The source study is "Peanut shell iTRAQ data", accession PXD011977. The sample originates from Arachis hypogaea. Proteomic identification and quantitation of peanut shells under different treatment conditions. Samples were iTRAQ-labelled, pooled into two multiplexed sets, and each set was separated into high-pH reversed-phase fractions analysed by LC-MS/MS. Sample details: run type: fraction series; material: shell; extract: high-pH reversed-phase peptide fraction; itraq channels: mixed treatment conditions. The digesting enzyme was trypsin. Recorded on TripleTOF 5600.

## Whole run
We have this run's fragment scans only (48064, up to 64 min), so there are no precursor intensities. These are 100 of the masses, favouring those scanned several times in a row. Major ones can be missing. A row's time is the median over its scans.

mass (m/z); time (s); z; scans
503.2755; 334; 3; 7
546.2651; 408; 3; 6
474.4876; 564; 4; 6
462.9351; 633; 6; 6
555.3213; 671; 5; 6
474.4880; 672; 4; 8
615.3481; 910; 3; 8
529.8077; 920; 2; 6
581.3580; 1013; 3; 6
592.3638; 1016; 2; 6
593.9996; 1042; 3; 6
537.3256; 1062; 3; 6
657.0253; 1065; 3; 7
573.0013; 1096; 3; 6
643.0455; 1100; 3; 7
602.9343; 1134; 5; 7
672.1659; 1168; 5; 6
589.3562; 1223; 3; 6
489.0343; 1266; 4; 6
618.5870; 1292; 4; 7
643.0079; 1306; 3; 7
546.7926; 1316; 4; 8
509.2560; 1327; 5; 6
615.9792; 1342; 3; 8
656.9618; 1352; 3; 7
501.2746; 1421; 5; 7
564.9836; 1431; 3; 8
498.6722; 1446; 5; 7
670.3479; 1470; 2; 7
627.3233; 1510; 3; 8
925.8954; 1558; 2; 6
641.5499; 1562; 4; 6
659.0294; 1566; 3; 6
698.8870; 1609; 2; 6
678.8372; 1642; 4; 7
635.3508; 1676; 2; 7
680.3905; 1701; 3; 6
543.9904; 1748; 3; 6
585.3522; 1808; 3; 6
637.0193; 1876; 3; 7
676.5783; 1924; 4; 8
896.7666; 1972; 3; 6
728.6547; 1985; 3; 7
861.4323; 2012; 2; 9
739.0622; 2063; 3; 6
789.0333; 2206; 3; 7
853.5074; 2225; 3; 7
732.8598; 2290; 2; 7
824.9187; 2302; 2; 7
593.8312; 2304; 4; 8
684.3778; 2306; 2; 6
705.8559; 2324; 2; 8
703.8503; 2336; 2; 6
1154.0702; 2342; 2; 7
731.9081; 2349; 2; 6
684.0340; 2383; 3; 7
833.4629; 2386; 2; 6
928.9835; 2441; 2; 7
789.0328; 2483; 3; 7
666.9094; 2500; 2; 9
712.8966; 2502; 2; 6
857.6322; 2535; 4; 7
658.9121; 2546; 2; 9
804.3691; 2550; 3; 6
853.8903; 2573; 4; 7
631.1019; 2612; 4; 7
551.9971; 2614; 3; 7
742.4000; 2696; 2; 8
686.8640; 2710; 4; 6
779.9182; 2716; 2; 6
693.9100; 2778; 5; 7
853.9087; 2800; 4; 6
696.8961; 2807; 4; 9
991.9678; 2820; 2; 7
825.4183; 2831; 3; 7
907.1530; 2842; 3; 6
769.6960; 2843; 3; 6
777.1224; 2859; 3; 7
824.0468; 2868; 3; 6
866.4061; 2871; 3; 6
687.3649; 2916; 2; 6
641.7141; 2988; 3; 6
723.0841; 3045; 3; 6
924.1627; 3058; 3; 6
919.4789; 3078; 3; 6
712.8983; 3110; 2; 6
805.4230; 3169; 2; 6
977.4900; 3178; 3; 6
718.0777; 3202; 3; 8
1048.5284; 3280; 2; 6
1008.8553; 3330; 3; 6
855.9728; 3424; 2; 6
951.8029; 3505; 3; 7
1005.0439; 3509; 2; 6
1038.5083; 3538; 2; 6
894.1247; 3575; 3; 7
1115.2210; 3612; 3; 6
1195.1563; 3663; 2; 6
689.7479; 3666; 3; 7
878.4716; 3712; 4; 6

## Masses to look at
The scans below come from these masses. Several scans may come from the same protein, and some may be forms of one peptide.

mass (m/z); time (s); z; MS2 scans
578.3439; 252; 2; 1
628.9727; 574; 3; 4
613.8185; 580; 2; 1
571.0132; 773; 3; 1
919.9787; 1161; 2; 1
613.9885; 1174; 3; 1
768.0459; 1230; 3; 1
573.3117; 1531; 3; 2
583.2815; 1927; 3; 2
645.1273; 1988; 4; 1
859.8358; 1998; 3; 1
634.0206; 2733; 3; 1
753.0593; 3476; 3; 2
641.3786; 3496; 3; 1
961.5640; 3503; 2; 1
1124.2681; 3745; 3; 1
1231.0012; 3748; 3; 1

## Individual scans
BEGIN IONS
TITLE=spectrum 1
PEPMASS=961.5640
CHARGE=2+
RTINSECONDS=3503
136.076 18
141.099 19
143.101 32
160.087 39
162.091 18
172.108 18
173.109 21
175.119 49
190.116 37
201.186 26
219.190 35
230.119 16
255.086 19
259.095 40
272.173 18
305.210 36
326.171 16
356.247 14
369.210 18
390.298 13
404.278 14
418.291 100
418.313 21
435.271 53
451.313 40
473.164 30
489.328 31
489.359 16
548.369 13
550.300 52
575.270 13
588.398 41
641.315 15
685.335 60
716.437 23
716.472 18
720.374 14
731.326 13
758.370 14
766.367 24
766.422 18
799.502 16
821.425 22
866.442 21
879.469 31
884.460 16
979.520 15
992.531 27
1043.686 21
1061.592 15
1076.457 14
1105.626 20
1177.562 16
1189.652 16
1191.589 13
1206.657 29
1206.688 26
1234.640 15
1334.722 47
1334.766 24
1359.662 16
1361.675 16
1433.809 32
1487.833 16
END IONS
Explained peaks: 175.12 y(1), 435.27 y(3), 550.30 y(4), 766.37 y(6), 879.47 y(7), 992.53 y(8), 1105.63 y(9), 1206.69 y(10), 1334.72 y(11), 1433.81 y(12), 418.29 b(1), 489.33 b(2), 588.40 b(3), 716.47 b(4), 1043.69 b(7), 1487.83 b(11), 1189.65 y(10)-NH3, 799.50 b(5)-H2O, 390.30 a(1), 305.21 cleaved tag
Candidate: (itraq8)-LAVQTLLITDDLFR
Match probability: 0.99

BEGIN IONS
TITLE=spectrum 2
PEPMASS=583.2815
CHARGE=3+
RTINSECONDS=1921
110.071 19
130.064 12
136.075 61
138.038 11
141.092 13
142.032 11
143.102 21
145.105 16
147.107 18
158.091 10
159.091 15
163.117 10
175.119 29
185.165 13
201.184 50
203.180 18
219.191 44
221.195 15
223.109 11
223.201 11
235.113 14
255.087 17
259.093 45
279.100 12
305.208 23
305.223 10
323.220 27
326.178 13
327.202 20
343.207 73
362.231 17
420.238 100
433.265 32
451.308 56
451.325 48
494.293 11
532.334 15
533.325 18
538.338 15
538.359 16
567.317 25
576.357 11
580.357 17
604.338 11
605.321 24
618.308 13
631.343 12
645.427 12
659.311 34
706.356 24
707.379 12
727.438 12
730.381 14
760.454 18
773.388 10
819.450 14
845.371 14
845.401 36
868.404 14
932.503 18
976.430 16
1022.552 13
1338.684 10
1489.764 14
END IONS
Explained peaks: 175.12 y(1), 343.21 y(3), 659.31 y(6), 420.24 b(1), 567.32 b(2), 730.38 b(3), 845.40 b(4), 976.43 b(5), 158.09 y(1)-NH3, 326.18 y(3)-NH3, 136.08 immonium Y
Candidate: (itraq8)-DFYDMLSNDPAR
Match probability: 0.99

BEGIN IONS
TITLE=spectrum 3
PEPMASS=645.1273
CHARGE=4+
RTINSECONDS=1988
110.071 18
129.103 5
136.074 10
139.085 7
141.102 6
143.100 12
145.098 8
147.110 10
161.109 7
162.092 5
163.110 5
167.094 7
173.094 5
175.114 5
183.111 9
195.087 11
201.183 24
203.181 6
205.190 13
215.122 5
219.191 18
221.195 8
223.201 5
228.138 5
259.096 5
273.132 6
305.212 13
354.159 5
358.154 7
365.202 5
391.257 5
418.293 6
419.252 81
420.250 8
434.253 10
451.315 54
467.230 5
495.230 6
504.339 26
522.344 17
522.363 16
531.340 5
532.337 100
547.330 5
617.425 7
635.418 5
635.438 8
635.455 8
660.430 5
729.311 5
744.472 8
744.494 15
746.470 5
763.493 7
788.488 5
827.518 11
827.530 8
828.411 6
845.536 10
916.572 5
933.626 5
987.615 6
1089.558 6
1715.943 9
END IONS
Explained peaks: 451.32 y(1), 522.36 y(2), 635.44 y(3), 763.49 y(4), 419.25 b(1), 532.34 b(2), 744.49 b(4), 845.54 b(5), 916.57 b(6), 987.62 b(7), 1715.94 b(15), 746.47 y(4)-NH3, 827.53 b(5)-H2O, 391.26 a(1), 504.34 a(2), 617.43 a(3), 167.09 internal-GH-CO, 195.09 internal-GH, 110.07 immonium H, 136.07 immonium Y, 305.21 cleaved tag
Candidate: (itraq8)-NILVTAASGGVGHYAVQLAK(itraq8)
Match probability: 0.99

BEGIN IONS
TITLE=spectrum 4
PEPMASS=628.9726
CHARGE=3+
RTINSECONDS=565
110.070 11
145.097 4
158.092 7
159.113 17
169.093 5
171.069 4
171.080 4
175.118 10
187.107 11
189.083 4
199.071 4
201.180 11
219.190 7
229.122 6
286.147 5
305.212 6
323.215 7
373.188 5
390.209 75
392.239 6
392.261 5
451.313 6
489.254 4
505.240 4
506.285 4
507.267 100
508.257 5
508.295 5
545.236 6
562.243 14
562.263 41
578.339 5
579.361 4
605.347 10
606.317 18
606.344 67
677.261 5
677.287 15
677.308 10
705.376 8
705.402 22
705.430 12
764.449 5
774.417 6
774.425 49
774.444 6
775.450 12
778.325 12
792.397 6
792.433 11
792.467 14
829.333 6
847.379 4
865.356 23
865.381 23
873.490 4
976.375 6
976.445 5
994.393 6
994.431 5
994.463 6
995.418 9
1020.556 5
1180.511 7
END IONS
Explained peaks: 175.12 y(1), 390.21 y(4), 505.24 y(5), 562.26 y(6), 677.29 y(7), 778.33 y(8), 865.36 y(9), 994.39 y(10), 1180.51 y(12), 392.24 b(1), 507.27 b(2), 606.34 b(3), 705.40 b(4), 792.43 b(5), 1020.56 b(7), 158.09 y(1)-NH3, 286.15 y(3)-NH3, 373.19 y(4)-NH3, 545.24 y(6)-NH3, 489.25 b(2)-H2O, 774.43 b(5)-H2O, 873.49 b(6)-H2O, 578.34 a(3), 159.11 internal-VS-CO, 187.11 internal-VS, 305.21 cleaved tag
Candidate: (itraq8)-SDVVSVESTDGN(deam)SAGR
Match probability: 0.99

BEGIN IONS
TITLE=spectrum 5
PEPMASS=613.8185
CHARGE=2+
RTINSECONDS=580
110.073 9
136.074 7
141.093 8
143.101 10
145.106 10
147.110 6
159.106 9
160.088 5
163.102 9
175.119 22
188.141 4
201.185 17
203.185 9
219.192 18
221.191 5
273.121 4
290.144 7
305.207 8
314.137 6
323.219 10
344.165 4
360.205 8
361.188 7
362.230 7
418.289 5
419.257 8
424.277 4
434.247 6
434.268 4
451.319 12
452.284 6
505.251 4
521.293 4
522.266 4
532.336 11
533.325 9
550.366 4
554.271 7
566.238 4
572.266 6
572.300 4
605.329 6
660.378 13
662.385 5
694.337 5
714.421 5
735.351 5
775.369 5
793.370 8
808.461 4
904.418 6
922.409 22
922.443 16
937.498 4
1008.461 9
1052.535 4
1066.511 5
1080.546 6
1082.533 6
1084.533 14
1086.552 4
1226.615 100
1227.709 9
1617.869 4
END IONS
Explained peaks: 175.12 y(1), 290.14 y(2), 793.37 y(6), 434.25 b(1), 533.33 b(2), 808.46 b(4), 937.50 b(5), 1052.54 b(6), 273.12 y(2)-NH3, 775.37 y(6)-H2O
Candidate: (itraq8)-EVQFEDR
Match probability: 0.90

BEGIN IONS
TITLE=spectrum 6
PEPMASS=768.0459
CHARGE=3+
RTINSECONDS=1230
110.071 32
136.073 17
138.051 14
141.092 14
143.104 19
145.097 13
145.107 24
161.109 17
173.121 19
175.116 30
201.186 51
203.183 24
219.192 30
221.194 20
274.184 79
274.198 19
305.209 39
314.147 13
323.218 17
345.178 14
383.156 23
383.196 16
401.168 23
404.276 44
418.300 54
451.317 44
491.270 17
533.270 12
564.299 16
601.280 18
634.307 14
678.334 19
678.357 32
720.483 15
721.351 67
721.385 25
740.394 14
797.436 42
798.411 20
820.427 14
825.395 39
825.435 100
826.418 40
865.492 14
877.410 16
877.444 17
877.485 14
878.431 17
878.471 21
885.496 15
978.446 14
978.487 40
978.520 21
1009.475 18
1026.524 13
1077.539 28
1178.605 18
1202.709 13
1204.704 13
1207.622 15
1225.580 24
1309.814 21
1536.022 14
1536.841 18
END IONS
Explained peaks: 175.12 y(1), 274.18 y(2), 533.27 y(5), 634.31 y(6), 721.35 y(7), 820.43 y(8), 877.44 y(9), 978.49 y(10), 1077.54 y(11), 1178.61 y(12), 404.28 b(1), 678.36 b(4), 825.44 b(5), 1225.58 b(9), 797.44 a(5), 345.18 internal-TGVS, 401.17 internal-PSN(deam)T, 601.28 internal-PSN(deam)TVT
Candidate: (itraq8)-VC(cam)GGFPSN(deam)TVTGVSTSGDVR
Match probability: 0.90

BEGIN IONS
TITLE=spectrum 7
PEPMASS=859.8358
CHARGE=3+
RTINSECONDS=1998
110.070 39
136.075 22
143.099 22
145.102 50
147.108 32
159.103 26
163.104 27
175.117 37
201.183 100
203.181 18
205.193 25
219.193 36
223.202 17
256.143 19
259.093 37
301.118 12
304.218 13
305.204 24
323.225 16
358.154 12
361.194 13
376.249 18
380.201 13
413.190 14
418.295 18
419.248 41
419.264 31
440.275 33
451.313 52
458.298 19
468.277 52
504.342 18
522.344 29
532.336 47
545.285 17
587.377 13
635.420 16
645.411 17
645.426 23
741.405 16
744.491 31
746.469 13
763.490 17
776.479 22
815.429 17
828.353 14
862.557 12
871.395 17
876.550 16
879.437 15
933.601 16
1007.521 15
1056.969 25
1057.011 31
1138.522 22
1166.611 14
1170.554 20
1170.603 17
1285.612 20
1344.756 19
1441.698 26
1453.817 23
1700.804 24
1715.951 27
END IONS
The same neutral mass as scan 3, in a different charge state and at about the same time. The peaks in common include scan 3's b(1), b(2), b(4), b(15), y(1) and y(4).
Explained peaks: 451.31 y(1), 522.34 y(2), 763.49 y(4), 862.56 y(5), 933.60 y(6), 419.25 b(1), 532.34 b(2), 645.43 b(3), 744.49 b(4), 1344.76 b(12), 741.41 b(13)++, 1715.95 b(15), 746.47 y(4)-NH3, 504.34 a(2), 110.07 immonium H, 136.08 immonium Y
Candidate: (itraq8)-NILVTAASGGVGHYAVQLAK(itraq8)
Match probability: 0.90

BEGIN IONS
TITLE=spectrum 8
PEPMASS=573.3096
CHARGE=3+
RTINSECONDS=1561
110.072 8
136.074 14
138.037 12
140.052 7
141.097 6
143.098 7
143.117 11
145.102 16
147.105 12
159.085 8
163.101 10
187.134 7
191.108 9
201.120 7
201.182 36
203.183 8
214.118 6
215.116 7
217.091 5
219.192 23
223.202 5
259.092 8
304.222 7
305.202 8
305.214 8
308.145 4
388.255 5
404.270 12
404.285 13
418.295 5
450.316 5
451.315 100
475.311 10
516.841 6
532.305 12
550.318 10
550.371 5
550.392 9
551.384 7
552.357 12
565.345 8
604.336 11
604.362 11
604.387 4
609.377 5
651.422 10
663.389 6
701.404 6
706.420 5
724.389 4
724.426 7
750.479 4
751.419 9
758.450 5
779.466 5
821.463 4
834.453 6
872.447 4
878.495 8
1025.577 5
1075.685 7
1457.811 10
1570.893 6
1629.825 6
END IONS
Explained peaks: no assignments
Candidate: no reliable match

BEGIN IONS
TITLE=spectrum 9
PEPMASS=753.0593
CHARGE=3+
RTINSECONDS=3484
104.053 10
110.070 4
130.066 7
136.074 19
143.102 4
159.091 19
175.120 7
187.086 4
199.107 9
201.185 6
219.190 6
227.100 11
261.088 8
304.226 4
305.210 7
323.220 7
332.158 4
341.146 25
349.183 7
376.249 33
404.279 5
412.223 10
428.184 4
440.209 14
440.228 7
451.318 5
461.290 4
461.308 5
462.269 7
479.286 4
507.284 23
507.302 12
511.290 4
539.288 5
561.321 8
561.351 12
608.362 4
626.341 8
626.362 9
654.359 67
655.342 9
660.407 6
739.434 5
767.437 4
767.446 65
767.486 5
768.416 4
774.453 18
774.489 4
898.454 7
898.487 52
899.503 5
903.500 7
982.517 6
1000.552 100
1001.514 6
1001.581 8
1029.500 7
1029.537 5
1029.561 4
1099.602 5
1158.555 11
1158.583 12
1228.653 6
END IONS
Explained peaks: 175.12 y(1), 349.18 y(3), 462.27 y(4), 660.41 y(6), 774.45 y(7), 903.50 y(8), 1000.55 y(9), 1099.60 y(10), 1228.65 y(11), 376.25 b(1), 507.28 b(2), 654.36 b(3), 767.45 b(4), 898.49 b(5), 1029.54 b(6), 1158.56 b(7), 332.16 y(3)-NH3, 982.52 y(9)-H2O, 479.29 a(2), 626.36 a(3), 341.15 internal-PEN, 539.29 internal-PENVV, 104.05 immonium M
Candidate: (itraq8)-AMFLMMEVPENVVLSSR
Match probability: 0.99

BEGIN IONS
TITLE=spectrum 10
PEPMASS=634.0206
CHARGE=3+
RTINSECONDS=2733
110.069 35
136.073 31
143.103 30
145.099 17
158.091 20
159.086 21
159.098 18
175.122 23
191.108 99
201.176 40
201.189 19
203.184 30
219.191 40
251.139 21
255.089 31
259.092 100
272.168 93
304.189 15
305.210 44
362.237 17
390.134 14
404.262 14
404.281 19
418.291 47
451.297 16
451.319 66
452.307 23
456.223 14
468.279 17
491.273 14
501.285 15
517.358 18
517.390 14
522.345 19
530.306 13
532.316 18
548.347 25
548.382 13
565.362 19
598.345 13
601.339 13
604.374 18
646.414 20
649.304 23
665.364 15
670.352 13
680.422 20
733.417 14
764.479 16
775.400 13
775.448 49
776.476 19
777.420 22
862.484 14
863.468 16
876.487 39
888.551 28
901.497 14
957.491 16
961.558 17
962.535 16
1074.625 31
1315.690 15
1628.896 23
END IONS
Explained peaks: 175.12 y(1), 272.17 y(2), 418.29 b(1), 665.36 b(8)++, 1628.90 b(11), 863.47 b(12)++, 158.09 y(1)-NH3, 110.07 immonium H, 305.21 cleaved tag
Candidate: (itraq8)-LAFQHWIEAIDPR
Match probability: 0.35
Alternatives: another sequence or form 0.65

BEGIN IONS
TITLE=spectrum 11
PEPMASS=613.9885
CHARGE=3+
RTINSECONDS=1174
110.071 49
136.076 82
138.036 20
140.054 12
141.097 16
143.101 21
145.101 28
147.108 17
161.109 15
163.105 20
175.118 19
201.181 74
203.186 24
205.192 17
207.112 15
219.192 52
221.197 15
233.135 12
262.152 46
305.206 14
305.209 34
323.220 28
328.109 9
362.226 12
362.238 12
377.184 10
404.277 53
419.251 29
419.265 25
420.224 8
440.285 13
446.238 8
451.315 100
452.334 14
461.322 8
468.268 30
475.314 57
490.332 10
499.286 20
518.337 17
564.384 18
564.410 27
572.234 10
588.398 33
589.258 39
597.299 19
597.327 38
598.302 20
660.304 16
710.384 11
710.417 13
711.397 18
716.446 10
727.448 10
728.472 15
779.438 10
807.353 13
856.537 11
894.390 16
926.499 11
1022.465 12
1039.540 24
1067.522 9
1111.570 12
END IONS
Explained peaks: 175.12 y(1), 262.15 y(2), 377.18 y(3), 589.26 y(5), 660.30 y(6), 807.35 y(7), 894.39 y(8), 1022.47 y(10), 404.28 b(1), 475.31 b(2), 588.40 b(3), 716.45 b(4), 572.23 y(5)-NH3, 328.11 internal-PDD, 305.21 cleaved tag
Candidate: (itraq8)-VALQTGASFAPDDSR at M+1
Match probability: 0.99

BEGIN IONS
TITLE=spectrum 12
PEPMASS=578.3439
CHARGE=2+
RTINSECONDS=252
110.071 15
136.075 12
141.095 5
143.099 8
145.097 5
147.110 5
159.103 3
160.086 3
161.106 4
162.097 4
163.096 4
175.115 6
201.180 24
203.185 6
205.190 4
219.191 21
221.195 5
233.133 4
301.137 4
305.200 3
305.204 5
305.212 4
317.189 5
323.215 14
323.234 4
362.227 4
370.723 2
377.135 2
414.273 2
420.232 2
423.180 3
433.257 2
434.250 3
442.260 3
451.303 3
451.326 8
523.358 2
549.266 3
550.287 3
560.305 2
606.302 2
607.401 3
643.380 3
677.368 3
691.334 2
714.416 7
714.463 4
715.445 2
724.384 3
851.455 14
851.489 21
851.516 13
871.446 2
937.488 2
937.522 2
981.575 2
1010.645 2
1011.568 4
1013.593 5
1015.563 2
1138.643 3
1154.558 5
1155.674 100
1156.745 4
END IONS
Explained peaks: 175.12 y(1), 317.19 y(3), 643.38 y(6), 714.42 y(7), 414.27 a(1), 1155.67 precursor, 110.07 immonium H
Candidate: (itraq8)-HANIVAAR
Match probability: 0.90

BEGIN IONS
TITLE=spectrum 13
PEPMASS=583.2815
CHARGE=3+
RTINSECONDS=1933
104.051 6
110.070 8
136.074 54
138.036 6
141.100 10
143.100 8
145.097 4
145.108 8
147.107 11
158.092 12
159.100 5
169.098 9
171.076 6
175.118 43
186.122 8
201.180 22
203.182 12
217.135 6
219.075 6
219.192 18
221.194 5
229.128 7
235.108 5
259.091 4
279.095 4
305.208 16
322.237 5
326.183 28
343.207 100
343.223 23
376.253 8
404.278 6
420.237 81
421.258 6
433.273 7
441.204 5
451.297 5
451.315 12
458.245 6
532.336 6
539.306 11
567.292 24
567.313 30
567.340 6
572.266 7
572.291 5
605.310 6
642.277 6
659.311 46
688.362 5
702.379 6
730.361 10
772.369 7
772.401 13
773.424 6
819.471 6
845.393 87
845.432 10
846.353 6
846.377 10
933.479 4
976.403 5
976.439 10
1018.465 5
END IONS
Same precursor as scan 2 and at about the same time. Shared peaks include scan 2's b(1), b(2), b(4), b(5), y(1), y(3) and y(6).
Explained peaks: 175.12 y(1), 343.21 y(3), 458.25 y(4), 659.31 y(6), 772.40 y(7), 1018.47 y(9), 420.24 b(1), 567.31 b(2), 730.36 b(3), 845.39 b(4), 976.44 b(5), 158.09 y(1)-NH3, 229.13 y(2)-NH3, 326.18 y(3)-NH3, 441.20 y(4)-NH3, 642.28 y(6)-NH3, 539.31 a(2), 702.38 a(3), 169.10 internal-PA, 279.10 internal-YD, 104.05 immonium M, 136.07 immonium Y
Candidate: (itraq8)-DFYDMLSNDPAR
Match probability: 0.99

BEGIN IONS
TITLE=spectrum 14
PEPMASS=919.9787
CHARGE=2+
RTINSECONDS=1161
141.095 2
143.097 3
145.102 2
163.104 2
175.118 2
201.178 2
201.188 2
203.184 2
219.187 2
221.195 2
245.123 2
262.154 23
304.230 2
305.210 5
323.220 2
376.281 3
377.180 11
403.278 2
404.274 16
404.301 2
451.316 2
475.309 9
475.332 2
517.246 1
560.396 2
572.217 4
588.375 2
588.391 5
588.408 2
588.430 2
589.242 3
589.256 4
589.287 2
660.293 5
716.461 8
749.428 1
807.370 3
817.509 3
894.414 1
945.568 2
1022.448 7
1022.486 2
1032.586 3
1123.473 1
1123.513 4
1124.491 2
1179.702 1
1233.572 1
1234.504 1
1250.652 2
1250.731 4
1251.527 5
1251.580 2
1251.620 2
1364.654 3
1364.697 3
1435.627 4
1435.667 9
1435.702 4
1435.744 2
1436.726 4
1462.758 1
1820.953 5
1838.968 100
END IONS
Explained peaks: 175.12 y(1), 262.15 y(2), 377.18 y(3), 589.26 y(5), 660.29 y(6), 807.37 y(7), 1022.45 y(10), 1123.51 y(11), 1251.58 y(12), 1364.65 y(13), 1435.67 y(14), 404.27 b(1), 475.31 b(2), 588.41 b(3), 716.46 b(4), 817.51 b(5), 945.57 b(7), 1032.59 b(8), 1462.76 b(12), 245.12 y(2)-NH3, 1233.57 y(12)-H2O, 376.28 a(1), 305.21 cleaved tag
Candidate: (itraq8)-VALQTGASFAPDDSR
Match probability: 0.99

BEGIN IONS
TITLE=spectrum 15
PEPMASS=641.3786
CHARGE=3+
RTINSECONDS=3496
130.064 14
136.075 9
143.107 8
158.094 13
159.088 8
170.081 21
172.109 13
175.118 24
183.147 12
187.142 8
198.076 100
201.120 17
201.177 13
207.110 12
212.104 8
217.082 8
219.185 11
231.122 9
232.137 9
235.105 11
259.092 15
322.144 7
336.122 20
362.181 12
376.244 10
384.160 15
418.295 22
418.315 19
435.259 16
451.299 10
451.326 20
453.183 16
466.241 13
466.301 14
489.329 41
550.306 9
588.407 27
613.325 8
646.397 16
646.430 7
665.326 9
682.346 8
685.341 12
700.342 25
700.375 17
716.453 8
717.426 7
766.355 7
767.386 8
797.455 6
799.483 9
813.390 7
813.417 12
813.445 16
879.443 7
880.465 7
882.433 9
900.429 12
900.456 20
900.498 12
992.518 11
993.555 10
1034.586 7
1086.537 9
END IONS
Same neutral mass as scan 1, in a different charge state and at about the same time. Recurring here: scan 1's b(1), b(2), b(3), y(1), y(4), y(6) and y(8).
Explained peaks: 175.12 y(1), 550.31 y(4), 665.33 y(5), 766.36 y(6), 879.44 y(7), 992.52 y(8), 418.30 b(1), 489.33 b(2), 588.41 b(3), 716.45 b(4), 158.09 y(1)-NH3, 799.48 b(5)-H2O
Candidate: (itraq8)-LAVQTLLITDDLFR
Match probability: 0.99

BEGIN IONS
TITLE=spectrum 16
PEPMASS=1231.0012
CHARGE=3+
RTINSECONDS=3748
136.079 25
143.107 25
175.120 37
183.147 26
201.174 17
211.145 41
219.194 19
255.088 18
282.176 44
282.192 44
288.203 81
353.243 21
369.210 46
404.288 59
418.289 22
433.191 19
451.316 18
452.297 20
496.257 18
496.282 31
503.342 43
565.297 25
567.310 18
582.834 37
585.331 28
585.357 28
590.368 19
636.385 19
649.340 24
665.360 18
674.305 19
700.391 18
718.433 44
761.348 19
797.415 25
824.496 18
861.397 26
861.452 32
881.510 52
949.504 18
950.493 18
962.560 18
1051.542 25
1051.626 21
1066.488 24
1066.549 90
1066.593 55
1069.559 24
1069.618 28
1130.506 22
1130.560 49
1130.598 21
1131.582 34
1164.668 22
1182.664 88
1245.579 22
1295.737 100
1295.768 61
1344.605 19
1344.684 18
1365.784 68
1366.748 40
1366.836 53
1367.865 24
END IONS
Explained peaks: 175.12 y(1), 288.20 y(2), 649.34 y(5), 861.40 y(7), 1130.56 y(10), 1245.58 y(11), 404.29 b(1), 503.34 b(2), 718.43 b(4), 881.51 b(5), 1182.66 b(8), 1295.74 b(9), 797.42 y(7)-CH4SO, 1066.55 y(10)-CH4SO, 1164.67 b(8)-H2O, 136.08 immonium Y
Candidate: (itraq8)-VVSQYSTLLAPLAVDSVLSVVDPATPDM(ox)VDLR
Match probability: 0.90

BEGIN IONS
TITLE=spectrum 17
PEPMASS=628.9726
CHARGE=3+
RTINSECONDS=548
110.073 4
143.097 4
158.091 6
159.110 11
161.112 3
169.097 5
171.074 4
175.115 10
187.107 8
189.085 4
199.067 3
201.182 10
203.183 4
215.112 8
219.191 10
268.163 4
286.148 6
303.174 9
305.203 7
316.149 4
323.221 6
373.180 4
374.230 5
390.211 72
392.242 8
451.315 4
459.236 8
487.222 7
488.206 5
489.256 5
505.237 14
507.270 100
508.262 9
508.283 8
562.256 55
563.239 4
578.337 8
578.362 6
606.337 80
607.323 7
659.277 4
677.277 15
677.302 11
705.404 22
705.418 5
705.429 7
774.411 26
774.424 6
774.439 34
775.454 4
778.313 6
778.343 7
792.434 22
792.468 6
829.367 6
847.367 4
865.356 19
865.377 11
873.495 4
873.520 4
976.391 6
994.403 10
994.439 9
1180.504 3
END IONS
Same precursor as scan 4 and at about the same time. The peaks in common include that scan's b(5), y(4), y(5), y(6), y(7), y(9), y(10) and y(12).
Explained peaks: 303.17 y(3), 390.21 y(4), 505.24 y(5), 562.26 y(6), 677.28 y(7), 865.36 y(9), 994.40 y(10), 1180.50 y(12), 392.24 b(1), 507.27 b(2), 606.34 b(3), 705.40 b(4), 792.43 b(5), 158.09 y(1)-NH3, 215.11 y(2)-NH3, 286.15 y(3)-NH3, 373.18 y(4)-NH3, 487.22 y(5)-H2O, 488.21 y(5)-NH3, 659.28 y(7)-H2O, 976.39 y(10)-H2O, 489.26 b(2)-H2O, 774.42 b(5)-H2O, 873.50 b(6)-H2O, 578.34 a(3), 159.11 internal-VS-CO, 169.10 internal-VS-H2O, 171.07 internal-ST-H2O, 187.11 internal-VS, 189.09 internal-ST, 316.15 internal-SVE
Candidate: (itraq8)-SDVVSVESTDGN(deam)SAGR
Match probability: 0.99

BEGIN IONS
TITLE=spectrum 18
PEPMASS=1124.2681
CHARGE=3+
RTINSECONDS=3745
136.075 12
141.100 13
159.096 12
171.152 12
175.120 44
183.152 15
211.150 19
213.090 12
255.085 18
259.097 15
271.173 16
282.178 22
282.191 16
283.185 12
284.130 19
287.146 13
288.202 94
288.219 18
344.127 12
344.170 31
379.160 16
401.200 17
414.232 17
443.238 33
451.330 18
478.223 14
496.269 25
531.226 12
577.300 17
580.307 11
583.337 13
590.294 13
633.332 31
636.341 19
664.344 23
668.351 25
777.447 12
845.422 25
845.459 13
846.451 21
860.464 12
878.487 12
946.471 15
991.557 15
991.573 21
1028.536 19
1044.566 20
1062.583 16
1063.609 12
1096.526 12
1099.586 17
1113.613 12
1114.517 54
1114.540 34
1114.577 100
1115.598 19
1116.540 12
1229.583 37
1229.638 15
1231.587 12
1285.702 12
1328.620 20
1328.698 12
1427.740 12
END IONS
Explained peaks: 175.12 y(1), 288.20 y(2), 633.33 y(5), 845.42 y(7), 946.47 y(8), 1114.54 y(10), 1229.58 y(11), 1427.74 y(13), 414.23 b(4), 577.30 b(5), 991.56 b(9), 1062.58 b(10), 271.17 y(2)-NH3, 1096.53 y(10)-H2O, 860.46 b(8)-H2O, 1044.57 b(10)-H2O, 171.15 a(2), 344.13 internal-PDM, 379.16 internal-SQY, 401.20 internal-VDSV, 136.08 immonium Y
Candidate: VVSQYSTLLAPLAVDSVLSVVDPATPDMVDLR
Match probability: 0.90

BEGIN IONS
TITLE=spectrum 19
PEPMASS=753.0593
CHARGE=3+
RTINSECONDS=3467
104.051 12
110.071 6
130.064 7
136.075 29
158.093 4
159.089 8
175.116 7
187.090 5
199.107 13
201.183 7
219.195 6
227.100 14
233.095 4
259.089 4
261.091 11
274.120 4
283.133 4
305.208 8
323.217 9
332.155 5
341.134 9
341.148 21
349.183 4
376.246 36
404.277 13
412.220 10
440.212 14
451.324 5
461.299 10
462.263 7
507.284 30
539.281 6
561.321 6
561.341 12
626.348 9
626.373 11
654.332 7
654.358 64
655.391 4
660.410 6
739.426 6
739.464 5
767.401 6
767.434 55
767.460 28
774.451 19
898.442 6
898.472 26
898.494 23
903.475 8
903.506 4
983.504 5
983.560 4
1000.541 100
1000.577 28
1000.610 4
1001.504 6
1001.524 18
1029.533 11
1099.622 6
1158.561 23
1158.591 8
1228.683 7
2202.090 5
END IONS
Same precursor as scan 9 and at about the same time. Shared peaks include scan 9's b(7), y(1), y(3), y(4), y(6), y(7), y(9) and y(10).
Explained peaks: 175.12 y(1), 349.18 y(3), 462.26 y(4), 561.34 y(5), 660.41 y(6), 774.45 y(7), 903.48 y(8), 1000.54 y(9), 1099.62 y(10), 376.25 b(1), 507.28 b(2), 654.36 b(3), 767.43 b(4), 898.49 b(5), 1029.53 b(6), 1158.56 b(7), 158.09 y(1)-NH3, 332.16 y(3)-NH3, 983.50 y(9)-NH3, 626.37 a(3), 1001.52 a(6), 199.11 internal-PE-CO, 227.10 internal-PE, 233.10 internal-ME-CO, 261.09 internal-ME, 440.21 internal-VPEN, 539.28 internal-PENVV, 104.05 immonium M
Candidate: (itraq8)-AMFLMMEVPENVVLSSR
Match probability: 0.99

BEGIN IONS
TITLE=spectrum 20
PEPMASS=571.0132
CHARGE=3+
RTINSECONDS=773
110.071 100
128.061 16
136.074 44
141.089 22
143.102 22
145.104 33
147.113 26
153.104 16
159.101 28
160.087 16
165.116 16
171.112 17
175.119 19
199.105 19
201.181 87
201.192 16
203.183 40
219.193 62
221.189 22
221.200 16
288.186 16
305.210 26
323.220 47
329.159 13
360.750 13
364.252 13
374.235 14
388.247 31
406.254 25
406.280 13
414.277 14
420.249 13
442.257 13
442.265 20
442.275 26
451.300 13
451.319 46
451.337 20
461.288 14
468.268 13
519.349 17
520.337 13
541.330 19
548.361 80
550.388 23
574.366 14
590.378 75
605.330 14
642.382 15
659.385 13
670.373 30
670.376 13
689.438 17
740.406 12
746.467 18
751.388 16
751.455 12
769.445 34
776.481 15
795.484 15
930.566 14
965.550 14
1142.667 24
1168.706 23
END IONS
Explained peaks: 451.32 y(1), 548.36 y(2), 746.47 y(4), 442.28 b(1), 541.33 b(2), 670.38 b(3), 769.45 b(4), 965.55 b(6), 751.46 b(4)-H2O, 414.28 a(1), 642.38 a(3), 110.07 immonium H, 305.21 cleaved tag
Candidate: (itraq8)-HVEVPVPTPK(itraq8)
Match probability: 0.99

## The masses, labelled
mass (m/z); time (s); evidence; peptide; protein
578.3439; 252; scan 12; (itraq8)-HANIVAAR; T-complex protein 1 subunit delta (A0A444ZUB2)
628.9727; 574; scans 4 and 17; (itraq8)-SDVVSVESTDGN(deam)SAGR; Basic 7S globulin (A0A444XQ96)
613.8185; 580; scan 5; (itraq8)-EVQFEDR; Ras-related protein Rab7 (M1FT17)
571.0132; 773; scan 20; (itraq8)-HVEVPVPTPK(itraq8); Enoyl reductase (ER) domain-containing protein (A0A445A6F4)
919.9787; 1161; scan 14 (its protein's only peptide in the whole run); (itraq8)-VALQTGASFAPDDSR; Protein SGT1 homolog (A0A445D6C3) (rests on one peptide)
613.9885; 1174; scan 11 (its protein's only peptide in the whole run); (itraq8)-VALQTGASFAPDDSR at M+1; Protein SGT1 homolog (A0A445D6C3) (rests on one peptide)
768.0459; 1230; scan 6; (itraq8)-VC(cam)GGFPSN(deam)TVTGVSTSGDVR; Basic 7S globulin (A0A444XQ96)
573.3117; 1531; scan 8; not assigned; -
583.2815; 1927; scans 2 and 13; (itraq8)-DFYDMLSNDPAR; Protein pelota homolog (A0A6B9VAX2)
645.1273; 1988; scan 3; (itraq8)-NILVTAASGGVGHYAVQLAK(itraq8); Enoyl reductase (ER) domain-containing protein (A0A445A6F4)
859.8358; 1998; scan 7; (itraq8)-NILVTAASGGVGHYAVQLAK(itraq8); Enoyl reductase (ER) domain-containing protein (A0A445A6F4)
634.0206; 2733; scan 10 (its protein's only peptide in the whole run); (itraq8)-LAFQHWIEAIDPR (only a guess); IQ domain-containing protein (A0A445E7C0), if the peptide is right (rests on one peptide)
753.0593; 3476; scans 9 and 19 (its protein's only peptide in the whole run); (itraq8)-AMFLMMEVPENVVLSSR; Large ribosomal subunit protein uL4c (A0A444XDM9) (rests on one peptide)
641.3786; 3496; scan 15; (itraq8)-LAVQTLLITDDLFR; Protein pelota homolog (A0A6B9VAX2)
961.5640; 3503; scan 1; (itraq8)-LAVQTLLITDDLFR; Protein pelota homolog (A0A6B9VAX2)
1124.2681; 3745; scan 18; VVSQYSTLLAPLAVDSVLSVVDPATPDMVDLR; T-complex protein 1 subunit delta (A0A444ZUB2)
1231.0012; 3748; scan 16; (itraq8)-VVSQYSTLLAPLAVDSVLSVVDPATPDM(ox)VDLR; T-complex protein 1 subunit delta (A0A444ZUB2)

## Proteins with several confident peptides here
- Scans 1, 2, 13 and 15: 2 peptides of Protein pelota homolog (DS421_19g656430, A0A6B9VAX2). These scans cover residues 281-292 and 307-320 of its 379 residues.
- Scans 3, 7 and 20: 2 peptides of Enoyl reductase (ER) domain-containing protein (Ahy_B03g067317, A0A445A6F4). These scans cover residues 32-41 and 168-187 of its 339 residues.
- Scans 4, 6 and 17: 2 peptides of Basic 7S globulin (Ahy_B09g097769, A0A444XQ96). These scans cover residues 119-154 of its 454 residues.
- Scans 12, 16 and 18: 2 peptides of T-complex protein 1 subunit delta (Ahy_B03g062418, A0A444ZUB2). These scans cover residues 29-36 and 169-200 of its 534 residues.